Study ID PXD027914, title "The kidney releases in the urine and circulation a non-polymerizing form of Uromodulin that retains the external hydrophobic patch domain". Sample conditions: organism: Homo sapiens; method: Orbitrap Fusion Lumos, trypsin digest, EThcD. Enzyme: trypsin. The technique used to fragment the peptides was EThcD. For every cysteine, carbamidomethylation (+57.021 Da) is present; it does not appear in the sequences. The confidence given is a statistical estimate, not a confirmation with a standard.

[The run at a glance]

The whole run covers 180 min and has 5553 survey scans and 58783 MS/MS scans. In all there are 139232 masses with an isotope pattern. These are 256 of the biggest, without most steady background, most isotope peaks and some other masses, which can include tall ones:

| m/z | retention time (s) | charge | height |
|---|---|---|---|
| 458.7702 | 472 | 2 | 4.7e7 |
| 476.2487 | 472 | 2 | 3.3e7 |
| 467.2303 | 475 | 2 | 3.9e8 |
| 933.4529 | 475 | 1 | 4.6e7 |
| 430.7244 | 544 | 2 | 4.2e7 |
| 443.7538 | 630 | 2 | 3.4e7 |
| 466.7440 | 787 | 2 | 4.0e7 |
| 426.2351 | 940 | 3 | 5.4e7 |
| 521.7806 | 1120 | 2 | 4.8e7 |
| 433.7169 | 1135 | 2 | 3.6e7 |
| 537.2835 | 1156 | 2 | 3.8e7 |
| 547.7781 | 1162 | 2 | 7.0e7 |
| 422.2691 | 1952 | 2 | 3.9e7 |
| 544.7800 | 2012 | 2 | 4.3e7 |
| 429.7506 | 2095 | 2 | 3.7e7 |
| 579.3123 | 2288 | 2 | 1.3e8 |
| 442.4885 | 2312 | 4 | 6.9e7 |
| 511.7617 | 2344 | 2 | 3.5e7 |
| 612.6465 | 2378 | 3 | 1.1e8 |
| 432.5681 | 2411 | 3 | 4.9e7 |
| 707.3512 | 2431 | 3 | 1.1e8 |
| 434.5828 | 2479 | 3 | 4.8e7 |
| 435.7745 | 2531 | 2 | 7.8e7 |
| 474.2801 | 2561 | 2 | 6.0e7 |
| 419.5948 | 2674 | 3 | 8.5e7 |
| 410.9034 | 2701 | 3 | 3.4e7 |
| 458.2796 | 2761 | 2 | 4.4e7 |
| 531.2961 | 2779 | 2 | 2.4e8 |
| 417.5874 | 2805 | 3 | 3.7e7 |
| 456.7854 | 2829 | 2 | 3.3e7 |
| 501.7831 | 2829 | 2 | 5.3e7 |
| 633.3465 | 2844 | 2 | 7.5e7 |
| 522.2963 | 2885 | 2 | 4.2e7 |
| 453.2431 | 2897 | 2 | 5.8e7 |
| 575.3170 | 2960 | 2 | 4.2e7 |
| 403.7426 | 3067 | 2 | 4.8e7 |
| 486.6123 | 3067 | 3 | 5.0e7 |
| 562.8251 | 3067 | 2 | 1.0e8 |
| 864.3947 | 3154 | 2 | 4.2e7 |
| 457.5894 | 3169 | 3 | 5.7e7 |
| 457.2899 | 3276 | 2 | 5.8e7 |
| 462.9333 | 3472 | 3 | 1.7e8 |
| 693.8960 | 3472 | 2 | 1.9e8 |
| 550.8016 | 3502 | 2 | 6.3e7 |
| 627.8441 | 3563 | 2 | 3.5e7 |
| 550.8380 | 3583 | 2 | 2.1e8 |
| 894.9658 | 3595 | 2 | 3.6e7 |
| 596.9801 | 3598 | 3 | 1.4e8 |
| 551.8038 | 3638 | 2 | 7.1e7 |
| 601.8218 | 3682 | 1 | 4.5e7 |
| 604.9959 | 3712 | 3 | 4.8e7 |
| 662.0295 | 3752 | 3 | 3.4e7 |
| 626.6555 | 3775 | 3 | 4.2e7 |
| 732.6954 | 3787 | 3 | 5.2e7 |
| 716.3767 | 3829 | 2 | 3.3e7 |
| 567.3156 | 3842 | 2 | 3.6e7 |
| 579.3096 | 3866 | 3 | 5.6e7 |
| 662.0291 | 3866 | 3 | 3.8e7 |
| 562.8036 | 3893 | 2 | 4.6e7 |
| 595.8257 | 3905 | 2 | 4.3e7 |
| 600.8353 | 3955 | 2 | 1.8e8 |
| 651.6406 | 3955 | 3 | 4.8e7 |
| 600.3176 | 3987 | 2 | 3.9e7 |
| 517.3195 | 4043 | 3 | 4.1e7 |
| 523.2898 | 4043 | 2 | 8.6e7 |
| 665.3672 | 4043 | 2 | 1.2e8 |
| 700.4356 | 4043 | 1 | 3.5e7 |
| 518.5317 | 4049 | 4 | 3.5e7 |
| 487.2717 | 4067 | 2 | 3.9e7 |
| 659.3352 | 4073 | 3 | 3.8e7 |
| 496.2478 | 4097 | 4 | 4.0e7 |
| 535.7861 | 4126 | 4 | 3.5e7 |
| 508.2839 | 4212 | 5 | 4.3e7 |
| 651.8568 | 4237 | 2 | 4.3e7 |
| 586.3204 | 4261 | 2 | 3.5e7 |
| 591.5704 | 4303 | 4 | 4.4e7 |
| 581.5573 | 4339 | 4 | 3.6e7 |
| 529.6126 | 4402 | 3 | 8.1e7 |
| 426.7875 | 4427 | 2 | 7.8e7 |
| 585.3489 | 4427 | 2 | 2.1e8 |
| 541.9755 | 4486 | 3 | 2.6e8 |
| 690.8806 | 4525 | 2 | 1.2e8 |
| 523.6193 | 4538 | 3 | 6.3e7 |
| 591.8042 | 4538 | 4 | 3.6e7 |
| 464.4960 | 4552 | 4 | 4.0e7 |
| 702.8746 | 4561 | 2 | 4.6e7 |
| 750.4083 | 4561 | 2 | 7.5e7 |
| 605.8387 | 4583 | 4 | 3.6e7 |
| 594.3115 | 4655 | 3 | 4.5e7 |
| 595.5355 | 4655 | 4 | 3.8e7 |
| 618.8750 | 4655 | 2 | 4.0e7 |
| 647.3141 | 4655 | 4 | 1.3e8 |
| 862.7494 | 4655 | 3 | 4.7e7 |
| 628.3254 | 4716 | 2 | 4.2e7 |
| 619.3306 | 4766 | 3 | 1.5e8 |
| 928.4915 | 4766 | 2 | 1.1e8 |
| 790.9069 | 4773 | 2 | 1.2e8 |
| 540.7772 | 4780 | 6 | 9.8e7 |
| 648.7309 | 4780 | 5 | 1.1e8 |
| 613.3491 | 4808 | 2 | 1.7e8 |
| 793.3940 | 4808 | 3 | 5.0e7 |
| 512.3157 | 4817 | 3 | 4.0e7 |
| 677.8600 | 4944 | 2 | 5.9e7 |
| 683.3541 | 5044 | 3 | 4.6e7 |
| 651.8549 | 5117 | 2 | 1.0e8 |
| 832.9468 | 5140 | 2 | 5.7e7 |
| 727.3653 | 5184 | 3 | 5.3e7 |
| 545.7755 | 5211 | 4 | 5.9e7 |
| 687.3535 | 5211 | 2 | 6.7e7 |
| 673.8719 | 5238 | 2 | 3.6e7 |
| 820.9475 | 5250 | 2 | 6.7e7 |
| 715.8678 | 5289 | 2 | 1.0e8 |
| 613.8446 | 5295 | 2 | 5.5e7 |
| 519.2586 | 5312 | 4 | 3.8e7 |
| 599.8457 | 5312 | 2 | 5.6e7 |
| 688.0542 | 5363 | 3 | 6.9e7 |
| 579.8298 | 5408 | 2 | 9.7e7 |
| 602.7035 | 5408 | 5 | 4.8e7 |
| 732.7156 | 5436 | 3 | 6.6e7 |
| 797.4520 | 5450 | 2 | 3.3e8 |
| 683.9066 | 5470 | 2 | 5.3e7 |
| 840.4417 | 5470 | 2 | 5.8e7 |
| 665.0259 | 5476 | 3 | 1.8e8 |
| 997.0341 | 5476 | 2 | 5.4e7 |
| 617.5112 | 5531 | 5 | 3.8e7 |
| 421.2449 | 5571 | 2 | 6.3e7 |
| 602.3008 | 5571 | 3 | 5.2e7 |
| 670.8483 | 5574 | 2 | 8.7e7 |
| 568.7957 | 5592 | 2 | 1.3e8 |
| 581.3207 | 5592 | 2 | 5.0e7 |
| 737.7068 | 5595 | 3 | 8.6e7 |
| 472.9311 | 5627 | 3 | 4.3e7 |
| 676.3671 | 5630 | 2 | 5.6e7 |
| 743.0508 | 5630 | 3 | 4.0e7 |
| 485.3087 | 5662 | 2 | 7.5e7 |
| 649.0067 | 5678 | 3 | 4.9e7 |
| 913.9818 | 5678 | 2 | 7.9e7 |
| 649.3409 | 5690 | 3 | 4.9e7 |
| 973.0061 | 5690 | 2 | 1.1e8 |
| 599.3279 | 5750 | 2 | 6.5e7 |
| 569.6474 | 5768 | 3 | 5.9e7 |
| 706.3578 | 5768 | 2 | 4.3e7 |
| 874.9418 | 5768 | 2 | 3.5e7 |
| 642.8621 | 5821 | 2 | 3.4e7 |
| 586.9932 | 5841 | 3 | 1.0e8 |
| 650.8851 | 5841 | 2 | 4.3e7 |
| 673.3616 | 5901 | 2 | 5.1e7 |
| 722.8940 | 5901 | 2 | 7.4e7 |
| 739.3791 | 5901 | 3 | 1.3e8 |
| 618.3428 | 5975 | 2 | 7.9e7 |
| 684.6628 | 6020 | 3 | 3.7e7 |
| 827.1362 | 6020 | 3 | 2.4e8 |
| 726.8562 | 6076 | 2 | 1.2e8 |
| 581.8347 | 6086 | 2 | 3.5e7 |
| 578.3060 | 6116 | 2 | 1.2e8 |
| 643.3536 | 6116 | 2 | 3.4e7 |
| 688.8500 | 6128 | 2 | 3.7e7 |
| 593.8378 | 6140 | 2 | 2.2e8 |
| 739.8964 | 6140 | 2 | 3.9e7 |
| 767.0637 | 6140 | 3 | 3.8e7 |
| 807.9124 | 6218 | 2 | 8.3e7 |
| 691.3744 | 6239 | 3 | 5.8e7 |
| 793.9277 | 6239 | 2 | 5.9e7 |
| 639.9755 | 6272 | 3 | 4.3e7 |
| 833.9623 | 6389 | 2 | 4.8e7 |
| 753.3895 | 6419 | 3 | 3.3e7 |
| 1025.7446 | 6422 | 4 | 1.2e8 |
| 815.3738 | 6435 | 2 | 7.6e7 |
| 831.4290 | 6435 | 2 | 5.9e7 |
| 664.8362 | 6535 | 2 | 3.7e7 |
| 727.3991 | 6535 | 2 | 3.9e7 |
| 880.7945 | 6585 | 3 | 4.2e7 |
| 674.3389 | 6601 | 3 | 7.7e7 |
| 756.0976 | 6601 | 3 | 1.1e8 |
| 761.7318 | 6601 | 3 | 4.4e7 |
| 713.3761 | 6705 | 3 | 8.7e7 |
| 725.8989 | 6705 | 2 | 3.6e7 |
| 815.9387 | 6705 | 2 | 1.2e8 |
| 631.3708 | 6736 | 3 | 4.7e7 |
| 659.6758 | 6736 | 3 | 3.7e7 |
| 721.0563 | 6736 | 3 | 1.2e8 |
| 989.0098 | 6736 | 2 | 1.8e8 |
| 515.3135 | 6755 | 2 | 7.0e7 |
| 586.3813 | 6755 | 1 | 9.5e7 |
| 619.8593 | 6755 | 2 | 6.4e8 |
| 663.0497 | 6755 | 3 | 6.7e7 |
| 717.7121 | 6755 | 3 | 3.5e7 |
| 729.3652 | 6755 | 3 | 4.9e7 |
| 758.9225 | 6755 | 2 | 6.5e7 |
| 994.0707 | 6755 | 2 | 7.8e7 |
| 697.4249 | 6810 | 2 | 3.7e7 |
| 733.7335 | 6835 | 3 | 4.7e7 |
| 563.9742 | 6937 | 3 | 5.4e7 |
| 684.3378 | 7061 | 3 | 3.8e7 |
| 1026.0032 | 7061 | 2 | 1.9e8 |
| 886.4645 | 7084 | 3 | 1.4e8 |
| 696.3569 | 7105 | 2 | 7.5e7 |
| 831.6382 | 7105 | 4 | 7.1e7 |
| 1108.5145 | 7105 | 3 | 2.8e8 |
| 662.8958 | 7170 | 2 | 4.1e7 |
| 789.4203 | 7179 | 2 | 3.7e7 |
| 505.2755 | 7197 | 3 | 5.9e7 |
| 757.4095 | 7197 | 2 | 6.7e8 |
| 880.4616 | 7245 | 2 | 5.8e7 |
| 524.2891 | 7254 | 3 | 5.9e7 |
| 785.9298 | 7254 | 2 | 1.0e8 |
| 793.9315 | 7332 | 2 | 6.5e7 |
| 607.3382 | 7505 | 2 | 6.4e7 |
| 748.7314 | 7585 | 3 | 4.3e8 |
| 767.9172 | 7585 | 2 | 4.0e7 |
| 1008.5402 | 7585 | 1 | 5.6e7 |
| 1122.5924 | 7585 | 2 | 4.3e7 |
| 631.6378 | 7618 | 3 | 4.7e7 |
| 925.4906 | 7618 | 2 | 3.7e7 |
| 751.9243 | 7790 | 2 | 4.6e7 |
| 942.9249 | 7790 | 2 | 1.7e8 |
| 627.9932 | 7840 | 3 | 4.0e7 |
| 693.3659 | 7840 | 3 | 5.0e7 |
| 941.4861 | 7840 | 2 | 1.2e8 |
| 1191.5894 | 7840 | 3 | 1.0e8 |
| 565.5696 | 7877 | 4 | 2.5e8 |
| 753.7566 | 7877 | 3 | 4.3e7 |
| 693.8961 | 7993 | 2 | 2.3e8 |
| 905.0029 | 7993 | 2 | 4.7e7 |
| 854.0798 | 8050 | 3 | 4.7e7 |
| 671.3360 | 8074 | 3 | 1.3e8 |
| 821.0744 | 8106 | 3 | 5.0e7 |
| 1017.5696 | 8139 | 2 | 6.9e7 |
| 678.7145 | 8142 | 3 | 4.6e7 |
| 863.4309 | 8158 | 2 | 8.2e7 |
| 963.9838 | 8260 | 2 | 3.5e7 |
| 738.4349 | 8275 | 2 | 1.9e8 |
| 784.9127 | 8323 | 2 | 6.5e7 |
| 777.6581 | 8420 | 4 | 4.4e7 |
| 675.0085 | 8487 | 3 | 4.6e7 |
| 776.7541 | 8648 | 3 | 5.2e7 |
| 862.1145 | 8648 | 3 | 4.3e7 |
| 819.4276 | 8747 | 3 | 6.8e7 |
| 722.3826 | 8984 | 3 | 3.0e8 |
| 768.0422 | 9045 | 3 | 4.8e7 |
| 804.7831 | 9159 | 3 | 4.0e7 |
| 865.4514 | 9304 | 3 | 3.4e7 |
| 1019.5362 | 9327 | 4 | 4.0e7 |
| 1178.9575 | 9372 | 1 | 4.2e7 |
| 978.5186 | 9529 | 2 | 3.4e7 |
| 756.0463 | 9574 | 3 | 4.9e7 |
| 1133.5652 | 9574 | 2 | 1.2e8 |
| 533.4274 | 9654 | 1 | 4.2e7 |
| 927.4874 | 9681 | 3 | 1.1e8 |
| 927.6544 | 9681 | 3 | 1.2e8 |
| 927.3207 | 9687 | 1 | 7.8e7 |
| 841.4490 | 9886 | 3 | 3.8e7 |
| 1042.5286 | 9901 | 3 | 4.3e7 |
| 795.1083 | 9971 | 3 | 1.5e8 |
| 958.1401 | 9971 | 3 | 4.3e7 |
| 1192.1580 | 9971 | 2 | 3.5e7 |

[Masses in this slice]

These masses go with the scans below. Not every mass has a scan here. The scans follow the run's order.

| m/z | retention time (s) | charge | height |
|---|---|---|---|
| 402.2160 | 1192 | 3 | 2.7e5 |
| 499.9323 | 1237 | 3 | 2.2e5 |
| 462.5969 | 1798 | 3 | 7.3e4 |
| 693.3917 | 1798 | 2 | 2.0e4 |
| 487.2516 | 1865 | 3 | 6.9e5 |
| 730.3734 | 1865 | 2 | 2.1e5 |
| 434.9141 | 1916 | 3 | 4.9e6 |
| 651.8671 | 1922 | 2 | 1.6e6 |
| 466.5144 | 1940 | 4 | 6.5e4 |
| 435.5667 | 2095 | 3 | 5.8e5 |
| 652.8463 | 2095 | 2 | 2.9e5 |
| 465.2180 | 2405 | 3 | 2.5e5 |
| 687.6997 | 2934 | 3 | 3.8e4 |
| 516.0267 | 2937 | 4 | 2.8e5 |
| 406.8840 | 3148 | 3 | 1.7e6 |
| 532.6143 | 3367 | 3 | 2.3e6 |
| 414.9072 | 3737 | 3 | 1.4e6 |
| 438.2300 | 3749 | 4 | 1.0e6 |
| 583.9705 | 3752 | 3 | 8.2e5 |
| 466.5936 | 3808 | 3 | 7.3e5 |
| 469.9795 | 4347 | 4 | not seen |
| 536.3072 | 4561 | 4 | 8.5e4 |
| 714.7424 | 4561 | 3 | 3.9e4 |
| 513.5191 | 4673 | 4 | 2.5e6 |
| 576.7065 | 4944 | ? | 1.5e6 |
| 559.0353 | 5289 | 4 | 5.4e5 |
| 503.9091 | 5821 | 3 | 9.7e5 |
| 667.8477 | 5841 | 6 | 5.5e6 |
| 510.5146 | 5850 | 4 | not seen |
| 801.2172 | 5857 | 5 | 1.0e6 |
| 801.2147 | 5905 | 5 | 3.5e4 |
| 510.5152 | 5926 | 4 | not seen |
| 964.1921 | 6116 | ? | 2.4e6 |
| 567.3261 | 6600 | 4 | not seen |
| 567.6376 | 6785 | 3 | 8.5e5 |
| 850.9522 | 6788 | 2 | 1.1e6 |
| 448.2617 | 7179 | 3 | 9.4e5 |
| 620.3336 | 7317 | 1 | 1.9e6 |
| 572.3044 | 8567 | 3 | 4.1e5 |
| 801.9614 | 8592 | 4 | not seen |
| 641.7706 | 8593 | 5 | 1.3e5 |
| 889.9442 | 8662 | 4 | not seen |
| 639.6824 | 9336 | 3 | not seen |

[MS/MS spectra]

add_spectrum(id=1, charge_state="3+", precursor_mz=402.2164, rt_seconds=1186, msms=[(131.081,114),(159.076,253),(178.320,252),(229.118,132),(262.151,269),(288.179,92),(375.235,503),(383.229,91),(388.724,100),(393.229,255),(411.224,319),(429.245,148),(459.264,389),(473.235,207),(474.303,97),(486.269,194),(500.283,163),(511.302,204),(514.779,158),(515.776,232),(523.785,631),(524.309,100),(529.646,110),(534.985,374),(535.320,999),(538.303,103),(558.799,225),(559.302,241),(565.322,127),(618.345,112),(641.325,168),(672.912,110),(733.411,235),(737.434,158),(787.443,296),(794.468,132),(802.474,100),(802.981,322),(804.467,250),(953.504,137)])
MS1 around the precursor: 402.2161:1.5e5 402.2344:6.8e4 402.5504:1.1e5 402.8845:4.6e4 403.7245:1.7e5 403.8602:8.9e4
Identified fragments: 459.26 [y9++], 523.79 [y10++ +E], 559.30 [y11++ +A], 565.32 [z5], 733.41 [z7 +AP], 515.78 [z10++ +EPA], 159.08 [b2 +SA], 473.24 [c5], 641.33 [c7 +AP], 953.50 [c10 +KPS], 514.78 [y10-H2O++], 131.08 [a2]
Shortlist: {"SAEPAAPKPSLH": 0.99}

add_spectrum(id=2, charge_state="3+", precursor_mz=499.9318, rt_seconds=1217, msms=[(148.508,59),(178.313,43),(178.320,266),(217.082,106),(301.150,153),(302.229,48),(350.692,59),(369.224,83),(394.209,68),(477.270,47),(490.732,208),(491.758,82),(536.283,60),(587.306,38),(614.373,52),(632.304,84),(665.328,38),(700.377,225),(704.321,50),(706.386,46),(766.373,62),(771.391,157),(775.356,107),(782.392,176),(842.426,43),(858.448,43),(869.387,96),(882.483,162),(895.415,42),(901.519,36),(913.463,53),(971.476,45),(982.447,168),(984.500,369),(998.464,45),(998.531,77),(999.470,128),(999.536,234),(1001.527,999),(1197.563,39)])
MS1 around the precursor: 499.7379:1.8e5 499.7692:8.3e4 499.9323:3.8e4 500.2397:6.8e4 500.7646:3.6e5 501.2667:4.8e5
Identified fragments: 1197.56 [z10], 302.23 [c2 +RK], 614.37 [c5 +NPT], 901.52 [c8 +SVT]
Shortlist: {"RKNPTSVTFYER": 0.90}

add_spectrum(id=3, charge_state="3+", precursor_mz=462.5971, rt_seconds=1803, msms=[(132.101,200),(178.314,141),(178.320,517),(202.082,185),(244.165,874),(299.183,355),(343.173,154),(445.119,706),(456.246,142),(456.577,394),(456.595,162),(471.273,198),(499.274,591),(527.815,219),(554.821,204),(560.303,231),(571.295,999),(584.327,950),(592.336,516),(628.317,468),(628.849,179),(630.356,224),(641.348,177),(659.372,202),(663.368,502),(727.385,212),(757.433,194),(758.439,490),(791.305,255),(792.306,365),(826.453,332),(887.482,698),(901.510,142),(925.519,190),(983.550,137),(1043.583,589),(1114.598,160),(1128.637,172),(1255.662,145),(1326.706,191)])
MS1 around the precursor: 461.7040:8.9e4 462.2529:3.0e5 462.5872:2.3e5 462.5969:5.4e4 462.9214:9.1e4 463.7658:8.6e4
Identified fragments: 901.51 [y8], 757.43 [z7], 630.36 [c5], 1128.64 [c10], 628.85 [c11++ +Q], 758.44 [z7+H], 456.60 [precursor-H2O+++]
Shortlist: {"QKDLQLGTLNQK": 0.90}

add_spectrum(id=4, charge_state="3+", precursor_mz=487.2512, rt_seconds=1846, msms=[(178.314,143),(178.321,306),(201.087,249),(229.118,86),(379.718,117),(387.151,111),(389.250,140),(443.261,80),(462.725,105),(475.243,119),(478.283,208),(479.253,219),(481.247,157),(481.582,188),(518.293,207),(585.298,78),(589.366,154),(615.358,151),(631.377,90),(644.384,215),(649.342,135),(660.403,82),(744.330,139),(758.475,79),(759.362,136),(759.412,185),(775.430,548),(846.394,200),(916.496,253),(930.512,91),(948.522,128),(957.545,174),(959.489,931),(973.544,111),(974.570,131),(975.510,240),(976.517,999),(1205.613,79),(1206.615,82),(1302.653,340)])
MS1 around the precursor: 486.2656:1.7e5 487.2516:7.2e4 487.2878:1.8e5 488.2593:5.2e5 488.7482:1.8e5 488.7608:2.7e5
Identified fragments: 389.25 [y3 +TIR], 518.29 [y4 +E], 631.38 [y5 +L], 615.36 [z5], 1205.61 [z11], 585.30 [c5], 759.36 [c7 +SS], 846.39 [c8 +S], 1302.65 [c12], 1206.62 [z11+H], 462.73 [b9-H2O++], 481.25 [precursor-H2O+++], 481.58 [precursor-H2O+++ isotope]
Shortlist: {"HTTVESSSLETIR": 0.99}

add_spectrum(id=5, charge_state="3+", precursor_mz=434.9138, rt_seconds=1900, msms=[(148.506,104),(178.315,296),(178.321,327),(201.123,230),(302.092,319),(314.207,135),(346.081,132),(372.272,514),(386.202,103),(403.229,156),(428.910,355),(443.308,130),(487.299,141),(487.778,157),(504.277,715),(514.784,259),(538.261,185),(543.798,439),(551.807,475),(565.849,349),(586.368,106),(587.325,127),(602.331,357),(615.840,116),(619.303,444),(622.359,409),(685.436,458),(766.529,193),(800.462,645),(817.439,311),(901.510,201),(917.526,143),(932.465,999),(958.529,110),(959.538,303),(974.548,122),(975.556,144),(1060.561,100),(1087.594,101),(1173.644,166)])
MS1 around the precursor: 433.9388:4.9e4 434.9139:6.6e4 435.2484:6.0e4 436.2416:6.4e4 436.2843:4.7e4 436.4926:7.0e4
Identified fragments: 917.53 [y8], 974.55 [y9 +G], 487.78 [y9++], 551.81 [y10++ +Q], 602.33 [y11++ +T], 372.27 [z3 +KIK], 487.30 [z4 +D], 586.37 [z5 +V], 685.44 [z6 +V], 800.46 [z7 +D], 901.51 [z8 +T], 958.53 [z9 +G], 543.80 [z10++ +Q], 201.12 [b2 +VT], 386.20 [b4 +QG], 403.23 [c4], 504.28 [c5 +T], 619.30 [c6 +D], 817.44 [c8 +VV], 932.47 [c9 +D], 1060.56 [c10 +K], 1173.64 [c11 +I], 587.33 [c11++], 959.54 [z9+H], 1087.59 [z10+H], 428.91 [precursor-H2O+++], 975.56 [y9 isotope]
Shortlist: {"VTQGTDVVDKIK": 0.99}

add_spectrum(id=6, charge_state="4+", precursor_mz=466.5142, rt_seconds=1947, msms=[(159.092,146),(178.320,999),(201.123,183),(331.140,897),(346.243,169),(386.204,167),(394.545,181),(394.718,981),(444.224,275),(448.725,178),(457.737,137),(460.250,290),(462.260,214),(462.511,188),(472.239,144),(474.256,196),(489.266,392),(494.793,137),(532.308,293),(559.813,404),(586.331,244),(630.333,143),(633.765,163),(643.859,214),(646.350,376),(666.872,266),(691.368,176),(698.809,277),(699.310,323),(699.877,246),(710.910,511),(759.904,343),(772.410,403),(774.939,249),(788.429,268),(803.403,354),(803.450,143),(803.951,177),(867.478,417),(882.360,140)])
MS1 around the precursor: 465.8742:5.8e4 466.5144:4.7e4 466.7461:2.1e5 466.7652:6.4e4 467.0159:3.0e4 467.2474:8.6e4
Identified fragments: 460.25 [y4], 646.35 [y6 +SV], 630.33 [z6], 489.27 [z9++ +TFV], 666.87 [z12++ +QKV], 759.90 [z14++ +EG], 201.12 [b2 +SL], 559.81 [b10++], 346.24 [c3 +SLK], 532.31 [c5 +EG], 494.79 [c9++], 710.91 [c13++], 774.94 [c14++ +Q], 803.45 [c15++ +G], 867.48 [c16++ +Q], 643.86 [b12-H2O++], 462.26 [precursor-NH3++++], 462.51 [precursor-NH3++++ isotope], 803.95 [c15++ isotope]
Shortlist: {"SLKEGQKVTFVSVQGQK": 0.99}

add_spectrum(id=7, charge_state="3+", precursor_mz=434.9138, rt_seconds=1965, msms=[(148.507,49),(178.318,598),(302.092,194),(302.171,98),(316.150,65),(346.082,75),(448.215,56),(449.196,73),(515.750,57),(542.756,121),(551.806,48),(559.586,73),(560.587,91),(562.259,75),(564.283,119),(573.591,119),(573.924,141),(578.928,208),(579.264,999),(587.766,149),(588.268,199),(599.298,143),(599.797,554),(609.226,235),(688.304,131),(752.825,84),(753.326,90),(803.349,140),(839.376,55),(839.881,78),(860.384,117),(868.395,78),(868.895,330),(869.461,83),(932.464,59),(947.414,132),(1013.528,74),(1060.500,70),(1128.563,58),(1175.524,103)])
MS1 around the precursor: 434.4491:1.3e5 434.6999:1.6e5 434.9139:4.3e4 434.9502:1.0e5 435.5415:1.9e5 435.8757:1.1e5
Identified fragments: 551.81 [y10++], 932.46 [c9]
Shortlist: {"VTQGTDVVDKIK": 0.60, "other": 0.40}

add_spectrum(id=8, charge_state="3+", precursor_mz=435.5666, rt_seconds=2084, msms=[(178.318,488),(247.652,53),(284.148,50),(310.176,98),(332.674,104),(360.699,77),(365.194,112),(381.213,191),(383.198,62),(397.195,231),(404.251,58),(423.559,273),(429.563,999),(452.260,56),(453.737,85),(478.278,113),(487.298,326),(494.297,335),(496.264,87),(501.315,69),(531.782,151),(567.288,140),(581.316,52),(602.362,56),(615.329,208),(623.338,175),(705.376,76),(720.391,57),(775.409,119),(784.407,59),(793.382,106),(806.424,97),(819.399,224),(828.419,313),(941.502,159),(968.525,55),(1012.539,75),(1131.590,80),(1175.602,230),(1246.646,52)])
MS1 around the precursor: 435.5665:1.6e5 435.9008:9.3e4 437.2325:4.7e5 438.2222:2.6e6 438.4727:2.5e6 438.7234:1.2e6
Identified fragments: 310.18 [y2 +YK], 381.21 [y3 +A], 494.30 [y4 +L], 247.65 [y4++], 623.34 [y5 +E], 720.39 [y6 +P], 360.70 [y6++], 496.26 [y8++ +RD], 531.78 [y9++ +A], 365.19 [z3 +AYK], 478.28 [z4 +L], 819.40 [z7 +DPE], 487.30 [c4], 828.42 [c7 +DPE], 941.50 [c8 +L], 1012.54 [c9 +A], 1175.60 [c10 +Y], 705.38 [z6+H], 452.26 [b4-H2O], 567.29 [b5-H2O], 284.15 [b5-H2O++], 332.67 [b6-H2O++], 793.38 [b7-H2O], 397.20 [b7-H2O++], 453.74 [b8-H2O++], 429.56 [precursor-H2O+++]
Shortlist: {"EIARDPELAYK": 0.99}

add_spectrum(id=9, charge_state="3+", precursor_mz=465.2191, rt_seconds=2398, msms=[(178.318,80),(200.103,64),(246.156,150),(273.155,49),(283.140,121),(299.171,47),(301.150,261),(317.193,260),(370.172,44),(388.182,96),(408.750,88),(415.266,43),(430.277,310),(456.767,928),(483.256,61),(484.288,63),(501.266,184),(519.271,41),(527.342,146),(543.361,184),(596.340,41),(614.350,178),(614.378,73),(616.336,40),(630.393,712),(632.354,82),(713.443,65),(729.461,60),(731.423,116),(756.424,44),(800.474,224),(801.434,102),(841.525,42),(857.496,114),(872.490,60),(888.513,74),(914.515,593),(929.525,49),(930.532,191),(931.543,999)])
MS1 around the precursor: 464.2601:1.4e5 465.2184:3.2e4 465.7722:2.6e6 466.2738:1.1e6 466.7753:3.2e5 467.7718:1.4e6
Identified fragments: no assignments
Shortlist: {"GSDAEPTTHFGFK": 0.60, "other": 0.40}
Probable second peptide in the scan: GGSVSLLAAR, 2+, precursor 465.77. Ions: 246.16 [y2], 301.15 [b4], 317.19 [y3], 388.18 [b5], 430.28 [y4], 501.27 [b6], 543.36 [y5], 614.35 [b7], 630.39 [y6], 729.46 [y7], 756.42 [b9]

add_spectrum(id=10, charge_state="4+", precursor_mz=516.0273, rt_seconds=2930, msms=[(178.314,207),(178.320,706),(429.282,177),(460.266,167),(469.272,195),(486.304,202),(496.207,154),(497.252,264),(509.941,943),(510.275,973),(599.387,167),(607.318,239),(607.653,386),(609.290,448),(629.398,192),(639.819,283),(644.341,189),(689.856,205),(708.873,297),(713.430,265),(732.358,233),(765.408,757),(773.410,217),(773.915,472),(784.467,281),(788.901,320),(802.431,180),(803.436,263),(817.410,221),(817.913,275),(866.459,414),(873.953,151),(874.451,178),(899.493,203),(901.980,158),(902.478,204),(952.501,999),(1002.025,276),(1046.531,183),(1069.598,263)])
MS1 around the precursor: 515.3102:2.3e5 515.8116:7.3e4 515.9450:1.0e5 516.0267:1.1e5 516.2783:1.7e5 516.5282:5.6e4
Identified fragments: 607.32 [y18+++], 497.25 [z9++], 639.82 [z12++ +DGI], 732.36 [z14++ +NA], 788.90 [z15++ +I], 817.41 [z16++ +G], 873.95 [z17++ +L], 469.27 [b5], 429.28 [c4], 486.30 [c5 +G], 599.39 [c6 +I], 713.43 [c7 +N], 784.47 [c8 +A], 899.49 [c9 +D], 1069.60 [c11 +GI], 689.86 [c14++ +HGD], 802.43 [c16++ +KP], 866.46 [c17++ +Q], 901.98 [c18++ +A], 952.50 [c19++ +T], 607.65 [y18+++ isotope], 817.91 [z16++ isotope], 874.45 [z17++ isotope], 902.48 [c18++ isotope]
Shortlist: {"LQGLGINADGIHGDKPQATR": 0.99}

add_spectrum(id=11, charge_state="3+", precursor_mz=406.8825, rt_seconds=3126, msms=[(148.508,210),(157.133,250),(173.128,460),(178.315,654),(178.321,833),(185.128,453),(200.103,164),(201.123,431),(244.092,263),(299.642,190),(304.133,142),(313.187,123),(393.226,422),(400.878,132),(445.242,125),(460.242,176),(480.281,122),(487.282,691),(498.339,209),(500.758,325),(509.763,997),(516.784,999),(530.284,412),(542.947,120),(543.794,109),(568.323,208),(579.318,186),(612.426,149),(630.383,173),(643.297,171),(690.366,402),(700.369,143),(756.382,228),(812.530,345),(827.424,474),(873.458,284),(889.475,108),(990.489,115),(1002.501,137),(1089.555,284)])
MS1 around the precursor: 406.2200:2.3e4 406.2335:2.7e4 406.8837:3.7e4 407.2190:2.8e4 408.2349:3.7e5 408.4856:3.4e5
Identified fragments: 889.48 [y7], 445.24 [y7++], 509.76 [y8++ +E], 393.23 [z3 +YVK], 530.28 [z4 +H], 873.46 [z7 +TIE], 1002.50 [z8 +E], 201.12 [b2 +SL], 690.37 [c6], 827.42 [c7 +H], 990.49 [c8 +Y], 1089.56 [c9 +V], 500.76 [y8-H2O++], 173.13 [a2], 400.88 [precursor-H2O+++]
Shortlist: {"SLETIEHYVK": 0.99}

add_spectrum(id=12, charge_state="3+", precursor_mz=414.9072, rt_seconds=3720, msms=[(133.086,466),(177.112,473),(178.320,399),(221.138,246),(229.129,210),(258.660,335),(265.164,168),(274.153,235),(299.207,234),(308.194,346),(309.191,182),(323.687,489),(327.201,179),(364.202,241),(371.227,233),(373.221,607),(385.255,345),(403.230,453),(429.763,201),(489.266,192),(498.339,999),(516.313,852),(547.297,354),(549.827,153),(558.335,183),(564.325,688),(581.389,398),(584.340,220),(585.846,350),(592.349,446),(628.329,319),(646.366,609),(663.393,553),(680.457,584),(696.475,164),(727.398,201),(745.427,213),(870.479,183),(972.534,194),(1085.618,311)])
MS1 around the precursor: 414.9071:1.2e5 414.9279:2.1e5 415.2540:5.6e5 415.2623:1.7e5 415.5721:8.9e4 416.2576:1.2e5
Identified fragments: 403.23 [y3 +DLR], 516.31 [y4 +I], 258.66 [y4++], 308.19 [y5++ +V], 870.48 [z8], 628.33 [b6], 727.40 [b7 +V], 364.20 [b7++], 489.27 [c4], 972.53 [c9], 1085.62 [c10 +L]
Shortlist: {"EKVDGVVIDLR": 0.99}
Probable second peptide in the scan: HIPAQVVLIPR, 3+, precursor 414.93. Ions: 385.26 [y3], 498.34 [y4], 547.30 [b5], 646.37 [b6], 696.48 [y6]

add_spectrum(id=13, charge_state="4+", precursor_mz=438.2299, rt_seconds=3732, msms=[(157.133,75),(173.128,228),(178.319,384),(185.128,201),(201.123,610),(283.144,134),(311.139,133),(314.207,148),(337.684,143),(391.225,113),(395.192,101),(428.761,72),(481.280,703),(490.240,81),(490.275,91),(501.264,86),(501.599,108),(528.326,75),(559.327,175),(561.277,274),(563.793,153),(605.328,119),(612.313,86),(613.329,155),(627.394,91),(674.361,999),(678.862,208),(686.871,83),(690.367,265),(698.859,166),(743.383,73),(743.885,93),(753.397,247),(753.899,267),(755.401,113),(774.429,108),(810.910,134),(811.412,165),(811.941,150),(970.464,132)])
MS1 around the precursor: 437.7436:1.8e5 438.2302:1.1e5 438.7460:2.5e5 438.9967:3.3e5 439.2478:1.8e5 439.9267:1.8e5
Identified fragments: 686.87 [y11++], 501.26 [y12+++ +E], 391.23 [z7++], 605.33 [z10++ +WIE], 678.86 [z11++ +F], 743.38 [z12++ +E], 395.19 [c3 +FTE], 970.46 [c7], 563.79 [c8++ +R], 612.31 [c9++ +P], 753.40 [c12++ +KPG], 810.91 [c13++ +D], 501.60 [y12+++ isotope], 743.89 [z12++ isotope], 753.90 [c12++ isotope], 811.41 [c13++ isotope]
Shortlist: {"FTEFWIERPKPGDK": 0.99}

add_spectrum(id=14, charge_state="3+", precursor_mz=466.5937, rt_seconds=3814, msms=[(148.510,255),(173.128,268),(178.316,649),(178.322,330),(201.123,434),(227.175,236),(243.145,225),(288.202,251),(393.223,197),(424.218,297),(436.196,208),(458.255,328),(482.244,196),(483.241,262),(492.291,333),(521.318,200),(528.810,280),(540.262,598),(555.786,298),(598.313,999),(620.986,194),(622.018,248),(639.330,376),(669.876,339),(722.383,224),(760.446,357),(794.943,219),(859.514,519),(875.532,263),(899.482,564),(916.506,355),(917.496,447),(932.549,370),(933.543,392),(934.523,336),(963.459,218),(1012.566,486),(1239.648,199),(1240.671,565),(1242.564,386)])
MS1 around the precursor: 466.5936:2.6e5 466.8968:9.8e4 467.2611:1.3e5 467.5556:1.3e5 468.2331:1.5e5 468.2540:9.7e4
Identified fragments: 288.20 [y2 +IR], 875.53 [y7], 932.55 [y8 +G], 760.45 [z6], 859.51 [z7 +V], 555.79 [b10++], 483.24 [c4], 540.26 [c5 +G], 639.33 [c6 +V], 899.48 [c8 +IF], 1012.57 [c9 +L], 1240.67 [c11 +DI]
Shortlist: {"RDHGGVIFLDIR": 0.99}

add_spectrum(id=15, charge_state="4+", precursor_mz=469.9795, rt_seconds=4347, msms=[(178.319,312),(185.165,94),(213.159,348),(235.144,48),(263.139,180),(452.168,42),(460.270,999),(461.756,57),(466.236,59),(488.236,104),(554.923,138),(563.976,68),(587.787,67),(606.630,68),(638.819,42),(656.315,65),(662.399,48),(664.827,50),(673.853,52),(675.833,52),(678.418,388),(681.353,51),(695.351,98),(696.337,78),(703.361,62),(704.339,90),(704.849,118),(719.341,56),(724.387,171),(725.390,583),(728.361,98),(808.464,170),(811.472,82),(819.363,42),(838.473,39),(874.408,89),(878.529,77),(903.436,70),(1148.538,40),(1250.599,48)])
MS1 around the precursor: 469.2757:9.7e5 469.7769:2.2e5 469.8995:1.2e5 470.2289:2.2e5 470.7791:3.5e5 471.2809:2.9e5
Identified fragments: 554.92 [y13+++], 903.44 [z7], 587.79 [z9++ +DR], 656.32 [z10++ +H], 704.34 [c6], 819.36 [c7 +D], 488.24 [c8++ +R], 719.34 [c12++], 874.41 [c14++ +YF]
Shortlist: {"TLYGDHDRFVDTYFK": 0.90}

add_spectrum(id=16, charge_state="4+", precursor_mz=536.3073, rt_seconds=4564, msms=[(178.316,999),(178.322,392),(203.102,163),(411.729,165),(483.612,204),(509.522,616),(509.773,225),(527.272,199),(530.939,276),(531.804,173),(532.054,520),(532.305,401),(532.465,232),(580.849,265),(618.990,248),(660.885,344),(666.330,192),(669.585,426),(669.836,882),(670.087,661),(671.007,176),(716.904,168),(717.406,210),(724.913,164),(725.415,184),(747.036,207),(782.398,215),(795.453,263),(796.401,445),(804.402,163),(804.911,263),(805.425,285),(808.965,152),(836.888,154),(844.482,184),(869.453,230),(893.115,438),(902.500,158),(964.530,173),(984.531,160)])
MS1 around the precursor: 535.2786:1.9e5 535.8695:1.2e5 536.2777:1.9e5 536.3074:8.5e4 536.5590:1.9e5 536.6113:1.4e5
Identified fragments: 660.89 [y13++], 724.91 [y14++ +Q], 483.61 [y14+++], 580.85 [z11++], 716.90 [z14++ +QSG], 808.97 [z16++ +LA], 411.73 [b7++], 844.48 [c16++], 805.43 [b7-NH3], 531.80 [precursor-H2O++++], 532.05 [precursor-NH3++++], 532.31 [precursor-NH3++++ isotope], 717.41 [z14++ isotope], 725.42 [y14++ isotope]
Shortlist: {"KAFYLAQSGRPGPVVVDIPK": 0.90}

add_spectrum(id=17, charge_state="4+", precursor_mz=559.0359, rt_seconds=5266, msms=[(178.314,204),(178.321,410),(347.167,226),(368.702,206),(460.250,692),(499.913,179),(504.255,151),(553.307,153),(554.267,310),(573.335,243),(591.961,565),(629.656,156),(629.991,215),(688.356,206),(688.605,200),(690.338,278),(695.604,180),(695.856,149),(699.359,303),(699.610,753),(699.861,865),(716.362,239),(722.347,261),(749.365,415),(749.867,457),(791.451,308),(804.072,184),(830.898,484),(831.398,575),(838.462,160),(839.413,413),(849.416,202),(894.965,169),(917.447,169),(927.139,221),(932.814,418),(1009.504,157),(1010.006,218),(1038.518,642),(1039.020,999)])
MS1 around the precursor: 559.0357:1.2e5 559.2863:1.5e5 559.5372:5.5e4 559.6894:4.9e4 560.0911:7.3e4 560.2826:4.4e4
Identified fragments: 347.17 [y3 +DGR], 460.25 [y4 +I], 573.34 [y5 +L], 368.70 [y6++ +Y], 722.35 [z13++], 917.45 [z17++], 1009.50 [z19++ +AL], 749.37 [b15++], 499.91 [b15+++], 830.90 [b16++ +Y], 554.27 [b16+++], 591.96 [b17+++ +L], 629.66 [b18+++ +I], 791.45 [c8], 839.41 [c16++], 1010.01 [c19++ +LID], 1038.52 [c20++ +G], 504.26 [b5-NH3], 629.99 [b18+++ isotope], 749.87 [b15++ isotope], 831.40 [b16++ isotope], 1039.02 [c20++ isotope]
Shortlist: {"AQALHVPGHTPADMAYLIDGR": 0.90}

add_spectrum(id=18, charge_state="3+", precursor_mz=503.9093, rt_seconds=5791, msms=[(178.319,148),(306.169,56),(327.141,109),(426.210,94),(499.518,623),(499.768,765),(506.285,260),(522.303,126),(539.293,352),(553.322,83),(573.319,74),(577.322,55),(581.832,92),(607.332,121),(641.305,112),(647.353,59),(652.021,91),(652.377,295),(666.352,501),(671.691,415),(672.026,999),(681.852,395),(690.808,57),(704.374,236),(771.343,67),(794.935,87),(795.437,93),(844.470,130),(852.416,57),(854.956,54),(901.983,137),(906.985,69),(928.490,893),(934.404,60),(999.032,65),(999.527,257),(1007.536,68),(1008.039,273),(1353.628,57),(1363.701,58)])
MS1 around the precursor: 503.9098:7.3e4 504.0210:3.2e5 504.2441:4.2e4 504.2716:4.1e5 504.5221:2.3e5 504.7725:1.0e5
Identified fragments: 522.30 [y4], 641.31 [y10++], 506.29 [z4], 577.32 [z5 +A], 690.81 [z11++], 771.34 [c6], 934.40 [c7 +Y]
Shortlist: {"LDWDSHYAFSLR": 0.90}

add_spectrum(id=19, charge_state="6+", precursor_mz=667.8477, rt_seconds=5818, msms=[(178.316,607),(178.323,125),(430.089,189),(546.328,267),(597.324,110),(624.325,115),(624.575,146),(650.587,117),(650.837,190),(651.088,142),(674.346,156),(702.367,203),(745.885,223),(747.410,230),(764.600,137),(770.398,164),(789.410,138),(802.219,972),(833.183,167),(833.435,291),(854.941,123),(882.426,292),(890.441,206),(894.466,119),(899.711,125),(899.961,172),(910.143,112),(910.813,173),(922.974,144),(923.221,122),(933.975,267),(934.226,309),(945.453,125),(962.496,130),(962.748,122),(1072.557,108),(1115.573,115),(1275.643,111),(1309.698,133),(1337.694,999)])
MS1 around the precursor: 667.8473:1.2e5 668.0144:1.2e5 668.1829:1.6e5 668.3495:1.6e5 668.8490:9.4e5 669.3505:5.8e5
Identified fragments: 702.37 [y14++], 745.89 [y15++ +S], 597.32 [y18+++ +ISV], 910.14 [z28+++], 674.35 [c7], 1275.64 [c12], 882.43 [c17++], 1115.57 [c22++], 1072.56 [c33+++], 789.41 [z7+H]
Shortlist: {"NAIDVGSRPYGQSAWSGKPGAIISVSPGAIGGFGANHHLR": 0.60, "other": 0.40}

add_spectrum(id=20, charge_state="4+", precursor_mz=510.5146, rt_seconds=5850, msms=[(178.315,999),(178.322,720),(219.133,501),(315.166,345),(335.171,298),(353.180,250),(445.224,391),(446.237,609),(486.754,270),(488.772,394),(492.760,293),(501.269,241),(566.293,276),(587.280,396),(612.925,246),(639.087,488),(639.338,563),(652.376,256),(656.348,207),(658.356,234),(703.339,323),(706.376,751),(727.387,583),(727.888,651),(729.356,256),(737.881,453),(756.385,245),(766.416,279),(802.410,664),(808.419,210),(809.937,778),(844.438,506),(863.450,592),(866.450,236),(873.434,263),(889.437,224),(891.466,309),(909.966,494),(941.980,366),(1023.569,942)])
Identified fragments: 486.75 [y9++], 809.94 [y14++], 353.18 [z3 +HGR], 587.28 [z5 +SF], 656.35 [z12++], 737.88 [z13++ +Y], 866.45 [z15++ +EK], 909.97 [z16++ +S], 566.29 [c5], 729.36 [c6 +Y], 727.39 [c13++], 844.44 [c15++ +SF], 315.17 [int. LNS], 727.89 [c13++ isotope]
Shortlist: {"FGSEKYEIIAALNSFHGR": 0.90}

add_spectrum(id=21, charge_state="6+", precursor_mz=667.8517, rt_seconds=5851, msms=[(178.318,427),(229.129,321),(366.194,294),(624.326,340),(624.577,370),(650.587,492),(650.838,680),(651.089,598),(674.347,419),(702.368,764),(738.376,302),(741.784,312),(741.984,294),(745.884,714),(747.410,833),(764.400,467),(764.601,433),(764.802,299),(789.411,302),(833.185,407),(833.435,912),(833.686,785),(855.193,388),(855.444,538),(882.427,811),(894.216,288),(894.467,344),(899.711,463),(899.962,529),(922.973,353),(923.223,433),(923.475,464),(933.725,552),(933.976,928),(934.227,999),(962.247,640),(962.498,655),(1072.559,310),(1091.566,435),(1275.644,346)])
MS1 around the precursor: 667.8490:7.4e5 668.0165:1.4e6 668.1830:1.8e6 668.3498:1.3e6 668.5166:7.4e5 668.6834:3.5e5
Identified fragments: 702.37 [y14++], 745.88 [y15++ +S], 366.19 [z6++], 738.38 [b22+++], 674.35 [c7], 1275.64 [c12], 882.43 [c17++], 1072.56 [c33+++], 1091.57 [c34+++ +G], 789.41 [z7+H]
Shortlist: {"NAIDVGSRPYGQSAWSGKPGAIISVSPGAIGGFGANHHLR": 0.60, "other": 0.40}

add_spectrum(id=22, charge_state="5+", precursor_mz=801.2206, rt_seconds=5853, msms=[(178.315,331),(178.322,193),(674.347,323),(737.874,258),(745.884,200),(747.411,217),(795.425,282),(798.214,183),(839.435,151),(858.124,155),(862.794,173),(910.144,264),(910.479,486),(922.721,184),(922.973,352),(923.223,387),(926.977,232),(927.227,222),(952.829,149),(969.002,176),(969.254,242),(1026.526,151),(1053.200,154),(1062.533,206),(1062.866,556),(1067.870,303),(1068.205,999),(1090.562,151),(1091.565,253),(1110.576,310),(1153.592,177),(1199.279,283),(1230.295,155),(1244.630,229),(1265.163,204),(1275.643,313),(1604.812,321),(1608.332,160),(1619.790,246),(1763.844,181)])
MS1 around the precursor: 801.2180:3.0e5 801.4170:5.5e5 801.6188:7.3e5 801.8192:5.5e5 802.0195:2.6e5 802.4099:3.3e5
Identified fragments: 745.88 [y15++], 795.43 [y16++ +V], 862.79 [y26+++], 737.87 [z15++], 910.14 [z28+++], 952.83 [z29+++ +Q], 1110.58 [z33+++], 910.48 [b9], 674.35 [c7], 1090.56 [c10 +RPY], 1275.64 [c12 +GQ], 1619.79 [c15 +SAW], 1763.84 [c17 +SG], 1265.16 [c25++], 1608.33 [c33++], 1091.57 [c34+++ +G], 1244.63 [c38+++]
Shortlist: {"NAIDVGSRPYGQSAWSGKPGAIISVSPGAIGGFGANHHLR": 0.90}

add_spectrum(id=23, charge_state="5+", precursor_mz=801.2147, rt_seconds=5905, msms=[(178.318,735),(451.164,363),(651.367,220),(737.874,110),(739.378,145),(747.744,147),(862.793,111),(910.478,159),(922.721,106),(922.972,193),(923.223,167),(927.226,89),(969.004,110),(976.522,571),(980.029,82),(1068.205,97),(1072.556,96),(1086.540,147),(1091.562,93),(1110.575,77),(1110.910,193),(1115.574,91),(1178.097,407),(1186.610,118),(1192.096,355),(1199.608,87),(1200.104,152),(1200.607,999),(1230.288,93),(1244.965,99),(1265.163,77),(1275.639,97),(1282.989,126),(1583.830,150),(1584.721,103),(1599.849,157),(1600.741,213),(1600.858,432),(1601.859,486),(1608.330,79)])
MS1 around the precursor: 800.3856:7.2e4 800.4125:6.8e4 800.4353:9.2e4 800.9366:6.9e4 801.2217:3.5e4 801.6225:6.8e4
Same precursor as scan 22. Shared peaks include scan 22's b9, c12, c25++, c33++, c34+++, y26+++, z15++ and z33+++.
Identified fragments: 862.79 [y26+++], 737.87 [z15++], 1110.58 [z33+++], 910.48 [b9], 1275.64 [c12], 1115.57 [c22++], 1265.16 [c25++ +ISV], 1608.33 [c33++], 1072.56 [c33+++], 1091.56 [c34+++ +G], 1110.91 [z33+++ isotope]
Shortlist: {"NAIDVGSRPYGQSAWSGKPGAIISVSPGAIGGFGANHHLR": 0.60, "other": 0.40}

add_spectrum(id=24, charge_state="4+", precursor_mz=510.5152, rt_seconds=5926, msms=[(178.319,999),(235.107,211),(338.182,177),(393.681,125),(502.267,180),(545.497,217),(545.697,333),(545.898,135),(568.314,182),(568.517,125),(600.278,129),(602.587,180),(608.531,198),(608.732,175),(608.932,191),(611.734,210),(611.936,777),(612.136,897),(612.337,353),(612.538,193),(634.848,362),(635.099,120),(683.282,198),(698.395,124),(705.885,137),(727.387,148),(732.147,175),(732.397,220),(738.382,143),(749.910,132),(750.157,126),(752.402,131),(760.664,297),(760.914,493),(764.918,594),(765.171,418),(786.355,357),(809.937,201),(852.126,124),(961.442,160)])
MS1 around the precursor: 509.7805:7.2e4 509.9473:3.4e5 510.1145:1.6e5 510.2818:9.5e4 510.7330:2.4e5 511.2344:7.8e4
Identified fragments: 809.94 [y14++], 727.39 [c13++]
Shortlist: {"FGSEKYEIIAALNSFHGR": 0.60, "other": 0.40}

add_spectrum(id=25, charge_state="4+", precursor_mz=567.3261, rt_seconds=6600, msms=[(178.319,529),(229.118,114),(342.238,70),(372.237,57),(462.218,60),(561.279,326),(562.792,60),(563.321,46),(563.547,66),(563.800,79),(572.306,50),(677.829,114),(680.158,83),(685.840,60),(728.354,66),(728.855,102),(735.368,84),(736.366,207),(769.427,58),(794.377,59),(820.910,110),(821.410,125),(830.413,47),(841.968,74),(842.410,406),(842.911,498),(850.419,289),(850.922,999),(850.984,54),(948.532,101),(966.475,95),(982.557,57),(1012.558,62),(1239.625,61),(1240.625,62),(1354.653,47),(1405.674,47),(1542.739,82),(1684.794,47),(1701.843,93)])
Identified fragments: 372.24 [z4], 769.43 [z14++], 841.97 [c16++], 948.53 [c18++ +NV], 1012.56 [c20++ +GA]
Shortlist: {"VTSALIGASRPEQIIENVGALK": 0.60, "other": 0.40}

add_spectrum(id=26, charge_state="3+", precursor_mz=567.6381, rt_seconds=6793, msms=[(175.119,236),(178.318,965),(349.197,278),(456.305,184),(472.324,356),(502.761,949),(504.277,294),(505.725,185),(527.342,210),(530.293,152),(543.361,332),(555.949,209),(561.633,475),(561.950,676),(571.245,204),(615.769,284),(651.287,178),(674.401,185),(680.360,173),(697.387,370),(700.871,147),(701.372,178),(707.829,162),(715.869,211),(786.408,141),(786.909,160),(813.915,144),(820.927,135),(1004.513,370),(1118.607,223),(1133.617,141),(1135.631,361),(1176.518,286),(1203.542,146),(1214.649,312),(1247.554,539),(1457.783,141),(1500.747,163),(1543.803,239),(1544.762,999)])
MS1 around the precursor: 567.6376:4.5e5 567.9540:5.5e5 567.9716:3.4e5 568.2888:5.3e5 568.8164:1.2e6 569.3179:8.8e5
Identified fragments: 175.12 [y1 +R], 504.28 [y4 +SLE], 1004.51 [y9], 502.76 [y9++], 680.36 [y13++], 697.39 [b7], 530.29 [c5], 1214.65 [c12], 1543.80 [c15 +SLE], 561.63 [precursor-H2O+++]
Shortlist: {"EVLGNLAPGFAQSLER": 0.90}

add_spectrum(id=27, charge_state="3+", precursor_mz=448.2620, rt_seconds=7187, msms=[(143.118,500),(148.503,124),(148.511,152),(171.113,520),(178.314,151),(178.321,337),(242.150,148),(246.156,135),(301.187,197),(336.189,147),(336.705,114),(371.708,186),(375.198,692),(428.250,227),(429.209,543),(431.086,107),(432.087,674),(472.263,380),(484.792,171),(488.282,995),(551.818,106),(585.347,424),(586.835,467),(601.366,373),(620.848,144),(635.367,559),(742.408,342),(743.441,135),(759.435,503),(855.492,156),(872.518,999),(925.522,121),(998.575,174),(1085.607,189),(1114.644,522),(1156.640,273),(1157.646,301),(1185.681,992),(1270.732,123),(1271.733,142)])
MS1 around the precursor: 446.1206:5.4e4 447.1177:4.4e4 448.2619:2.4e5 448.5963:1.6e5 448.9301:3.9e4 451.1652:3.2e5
Identified fragments: 246.16 [y2 +AR], 375.20 [y3 +E], 488.28 [y4 +L], 601.37 [y5 +I], 301.19 [y5++], 336.71 [y6++ +A], 743.44 [y7 +A], 586.84 [y12++], 472.26 [z4], 585.35 [z5 +I], 998.58 [z10], 1085.61 [z11 +S], 1156.64 [z12 +A], 635.37 [z13++ +I], 171.11 [b2 +GI], 242.15 [b3 +A], 742.41 [b9], 855.49 [b10 +I], 759.44 [c9], 872.52 [c10 +I], 1114.64 [c12 +LE], 1185.68 [c13 +A], 1157.65 [z12+H], 1270.73 [z13+H], 143.12 [a2], 1271.73 [z13+H isotope]
Shortlist: {"GIASASLAAILEAR": 0.99}

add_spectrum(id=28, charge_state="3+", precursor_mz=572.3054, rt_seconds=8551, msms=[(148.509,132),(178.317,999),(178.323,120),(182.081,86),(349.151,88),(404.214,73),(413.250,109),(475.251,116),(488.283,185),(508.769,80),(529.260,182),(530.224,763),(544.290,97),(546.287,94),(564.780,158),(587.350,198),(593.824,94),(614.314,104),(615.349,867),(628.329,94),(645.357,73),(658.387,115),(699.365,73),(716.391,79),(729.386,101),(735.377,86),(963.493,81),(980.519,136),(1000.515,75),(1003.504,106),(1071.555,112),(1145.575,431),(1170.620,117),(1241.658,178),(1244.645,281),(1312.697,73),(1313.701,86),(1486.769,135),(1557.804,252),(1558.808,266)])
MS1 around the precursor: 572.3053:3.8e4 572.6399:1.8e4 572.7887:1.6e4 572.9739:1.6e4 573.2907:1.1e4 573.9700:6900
Identified fragments: 488.28 [y4], 587.35 [y5 +V], 658.39 [y6 +A], 508.77 [y10++], 544.29 [y11++ +A], 593.82 [y12++ +V], 729.39 [y15++ +EAA], 1000.52 [z10], 1071.56 [z11 +A], 1170.62 [z12 +V], 1241.66 [z13 +A], 1312.70 [z14 +A], 529.26 [b6], 628.33 [b7 +V], 699.37 [b8 +A], 404.21 [c4], 475.25 [c5 +A], 546.29 [c6 +A], 645.36 [c7 +V], 716.39 [c8 +A], 1003.50 [c11 +SAE], 1145.58 [c13 +AA], 1244.65 [c14 +V], 1486.77 [c16 +EL], 1557.80 [c17 +A], 1313.70 [z14+H], 1558.81 [c17 isotope]
Shortlist: {"GSLEAAVASAEAAVELAR": 0.99}

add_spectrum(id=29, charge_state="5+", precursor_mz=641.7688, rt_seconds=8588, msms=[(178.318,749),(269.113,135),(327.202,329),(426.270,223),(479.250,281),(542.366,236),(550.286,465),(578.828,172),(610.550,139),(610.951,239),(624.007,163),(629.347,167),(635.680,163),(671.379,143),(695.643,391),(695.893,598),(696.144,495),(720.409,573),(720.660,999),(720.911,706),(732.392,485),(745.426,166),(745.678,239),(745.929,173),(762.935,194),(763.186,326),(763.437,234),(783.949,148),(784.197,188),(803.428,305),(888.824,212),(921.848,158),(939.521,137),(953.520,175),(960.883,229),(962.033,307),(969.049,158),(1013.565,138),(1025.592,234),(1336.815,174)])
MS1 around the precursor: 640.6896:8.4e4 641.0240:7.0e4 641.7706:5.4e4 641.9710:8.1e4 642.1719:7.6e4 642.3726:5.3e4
Identified fragments: 629.35 [y16+++], 610.55 [y28^5], 745.43 [z7], 578.83 [z10++ +KPW], 624.01 [z16+++], 888.82 [z24+++], 921.85 [z25+++ +V], 327.20 [b4], 426.27 [b5 +V], 542.37 [c6], 1336.82 [c14], 969.05 [c19++], 1025.59 [c20++ +L]
Shortlist: {"GVAVVVIPGDVSLLEVEDKLKPWPALHAPR": 0.60, "other": 0.40}

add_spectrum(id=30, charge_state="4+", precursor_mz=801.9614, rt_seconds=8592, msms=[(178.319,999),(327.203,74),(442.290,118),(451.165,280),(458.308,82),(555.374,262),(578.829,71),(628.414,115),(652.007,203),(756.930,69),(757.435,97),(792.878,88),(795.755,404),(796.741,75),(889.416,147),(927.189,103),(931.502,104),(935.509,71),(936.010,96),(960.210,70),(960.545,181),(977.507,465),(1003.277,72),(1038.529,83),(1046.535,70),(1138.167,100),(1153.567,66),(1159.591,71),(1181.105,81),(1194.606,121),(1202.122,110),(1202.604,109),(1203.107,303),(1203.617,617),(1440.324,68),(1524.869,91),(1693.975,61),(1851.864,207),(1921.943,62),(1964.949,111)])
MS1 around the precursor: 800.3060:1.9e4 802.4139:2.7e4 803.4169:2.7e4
Identified fragments: 927.19 [y25+++], 960.21 [y26+++ +V], 1524.87 [y28++ +AV], 931.50 [z8], 578.83 [z10++ +KP], 756.93 [z13++ +DKL], 935.51 [z16++ +EVE], 327.20 [b4], 960.55 [b19++], 1693.98 [c17], 1138.17 [c22++], 1440.32 [c27++], 442.29 [c5-H], 757.44 [z13++ isotope], 936.01 [z16++ isotope]
Shortlist: {"GVAVVVIPGDVSLLEVEDKLKPWPALHAPR": 0.90}

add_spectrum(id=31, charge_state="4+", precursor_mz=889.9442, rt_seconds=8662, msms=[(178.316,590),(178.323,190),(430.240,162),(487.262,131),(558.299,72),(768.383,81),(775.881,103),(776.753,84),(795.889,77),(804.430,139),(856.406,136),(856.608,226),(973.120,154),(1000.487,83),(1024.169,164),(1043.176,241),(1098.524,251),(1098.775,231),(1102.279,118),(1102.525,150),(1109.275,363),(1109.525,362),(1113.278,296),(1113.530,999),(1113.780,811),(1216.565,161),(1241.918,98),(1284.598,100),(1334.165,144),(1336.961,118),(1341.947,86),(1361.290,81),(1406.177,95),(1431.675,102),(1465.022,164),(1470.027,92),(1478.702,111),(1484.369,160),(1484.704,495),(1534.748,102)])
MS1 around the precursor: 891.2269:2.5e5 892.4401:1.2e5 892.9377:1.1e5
Identified fragments: 430.24 [y4], 487.26 [y5 +G], 558.30 [y6 +A], 1000.49 [b28+++], 1024.17 [b29+++ +A], 1043.18 [b30+++ +G], 768.38 [c15++], 1534.75 [c15-H]
Shortlist: {"HAHFVLDGSGPASLEAPPLDAYPEIVWEAGPSAR": 0.60, "other": 0.40}

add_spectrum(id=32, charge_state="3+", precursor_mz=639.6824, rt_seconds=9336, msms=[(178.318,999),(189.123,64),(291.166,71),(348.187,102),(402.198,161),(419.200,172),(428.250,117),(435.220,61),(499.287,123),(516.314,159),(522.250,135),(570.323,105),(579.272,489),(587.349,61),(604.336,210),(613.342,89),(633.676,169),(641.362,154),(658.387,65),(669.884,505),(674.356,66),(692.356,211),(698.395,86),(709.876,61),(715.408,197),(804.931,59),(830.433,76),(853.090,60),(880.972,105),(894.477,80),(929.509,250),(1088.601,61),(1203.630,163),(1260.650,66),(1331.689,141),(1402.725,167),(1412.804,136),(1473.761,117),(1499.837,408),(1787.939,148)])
Identified fragments: 291.17 [y3 +SGK], 348.19 [y4 +G], 435.22 [y5 +S], 522.25 [y6 +S], 579.27 [y7 +G], 692.36 [y8 +I], 674.36 [y15++], 709.88 [y16++ +A], 880.97 [y20++], 419.20 [z5], 1088.60 [z12], 1203.63 [z13 +D], 1260.65 [z14 +G], 1331.69 [z15 +A], 1402.73 [z16 +A], 1473.76 [z17 +A], 428.25 [b5], 499.29 [b6 +A], 570.32 [b7 +A], 641.36 [b8 +A], 516.31 [c6], 587.35 [c7 +A], 658.39 [c8 +A], 715.41 [c9 +G], 830.43 [c10 +D], 929.51 [c11 +V], 1412.80 [c16], 1499.84 [c17 +S], 1787.94 [c21], 189.12 [z2+H], 633.68 [precursor-H2O+++]
Shortlist: {"GVSLAAAAGDVISIIGSSGSGK": 0.99}

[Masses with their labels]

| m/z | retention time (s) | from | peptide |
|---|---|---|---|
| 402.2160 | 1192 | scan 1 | SAEPAAPKPSLH |
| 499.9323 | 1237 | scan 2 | RKNPTSVTFYER |
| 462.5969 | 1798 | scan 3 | QKDLQLGTLNQK |
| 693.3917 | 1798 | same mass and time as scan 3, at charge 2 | QKDLQLGTLNQK |
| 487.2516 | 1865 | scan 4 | HTTVESSSLETIR |
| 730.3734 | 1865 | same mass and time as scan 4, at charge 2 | HTTVESSSLETIR |
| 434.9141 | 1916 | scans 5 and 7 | VTQGTDVVDKIK |
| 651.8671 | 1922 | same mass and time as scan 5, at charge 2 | VTQGTDVVDKIK |
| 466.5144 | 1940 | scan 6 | SLKEGQKVTFVSVQGQK |
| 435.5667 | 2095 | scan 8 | EIARDPELAYK |
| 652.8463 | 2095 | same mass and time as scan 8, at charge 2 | EIARDPELAYK |
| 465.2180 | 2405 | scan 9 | GSDAEPTTHFGFK (uncertain) |
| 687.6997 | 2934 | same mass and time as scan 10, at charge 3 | LQGLGINADGIHGDKPQATR |
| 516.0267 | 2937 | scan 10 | LQGLGINADGIHGDKPQATR |
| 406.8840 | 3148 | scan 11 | SLETIEHYVK |
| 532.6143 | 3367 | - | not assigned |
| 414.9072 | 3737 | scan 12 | EKVDGVVIDLR |
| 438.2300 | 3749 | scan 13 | FTEFWIERPKPGDK |
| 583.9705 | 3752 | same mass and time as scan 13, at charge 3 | FTEFWIERPKPGDK |
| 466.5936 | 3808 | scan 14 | RDHGGVIFLDIR |
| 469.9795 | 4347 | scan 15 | TLYGDHDRFVDTYFK |
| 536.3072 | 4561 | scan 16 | KAFYLAQSGRPGPVVVDIPK |
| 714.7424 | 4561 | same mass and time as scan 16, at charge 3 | KAFYLAQSGRPGPVVVDIPK |
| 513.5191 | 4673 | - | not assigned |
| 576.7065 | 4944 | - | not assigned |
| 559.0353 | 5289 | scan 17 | AQALHVPGHTPADMAYLIDGR |
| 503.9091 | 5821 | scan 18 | LDWDSHYAFSLR |
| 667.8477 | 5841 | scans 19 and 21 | NAIDVGSRPYGQSAWSGKPGAIISVSPGAIGGFGANHHLR (uncertain) |
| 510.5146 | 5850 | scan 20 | FGSEKYEIIAALNSFHGR |
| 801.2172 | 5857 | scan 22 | NAIDVGSRPYGQSAWSGKPGAIISVSPGAIGGFGANHHLR |
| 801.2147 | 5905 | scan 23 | NAIDVGSRPYGQSAWSGKPGAIISVSPGAIGGFGANHHLR (uncertain) |
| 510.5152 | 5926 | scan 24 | FGSEKYEIIAALNSFHGR (uncertain) |
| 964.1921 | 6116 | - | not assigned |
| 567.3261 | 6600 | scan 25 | VTSALIGASRPEQIIENVGALK (uncertain) |
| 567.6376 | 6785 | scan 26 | EVLGNLAPGFAQSLER |
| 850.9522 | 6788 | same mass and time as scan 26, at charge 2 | EVLGNLAPGFAQSLER |
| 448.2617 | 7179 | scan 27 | GIASASLAAILEAR |
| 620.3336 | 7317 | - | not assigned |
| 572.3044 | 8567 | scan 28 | GSLEAAVASAEAAVELAR |
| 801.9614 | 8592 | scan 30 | GVAVVVIPGDVSLLEVEDKLKPWPALHAPR |
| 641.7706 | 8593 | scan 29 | GVAVVVIPGDVSLLEVEDKLKPWPALHAPR (uncertain) |
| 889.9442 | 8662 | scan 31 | HAHFVLDGSGPASLEAPPLDAYPEIVWEAGPSAR (uncertain) |
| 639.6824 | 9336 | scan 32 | GVSLAAAAGDVISIIGSSGSGK |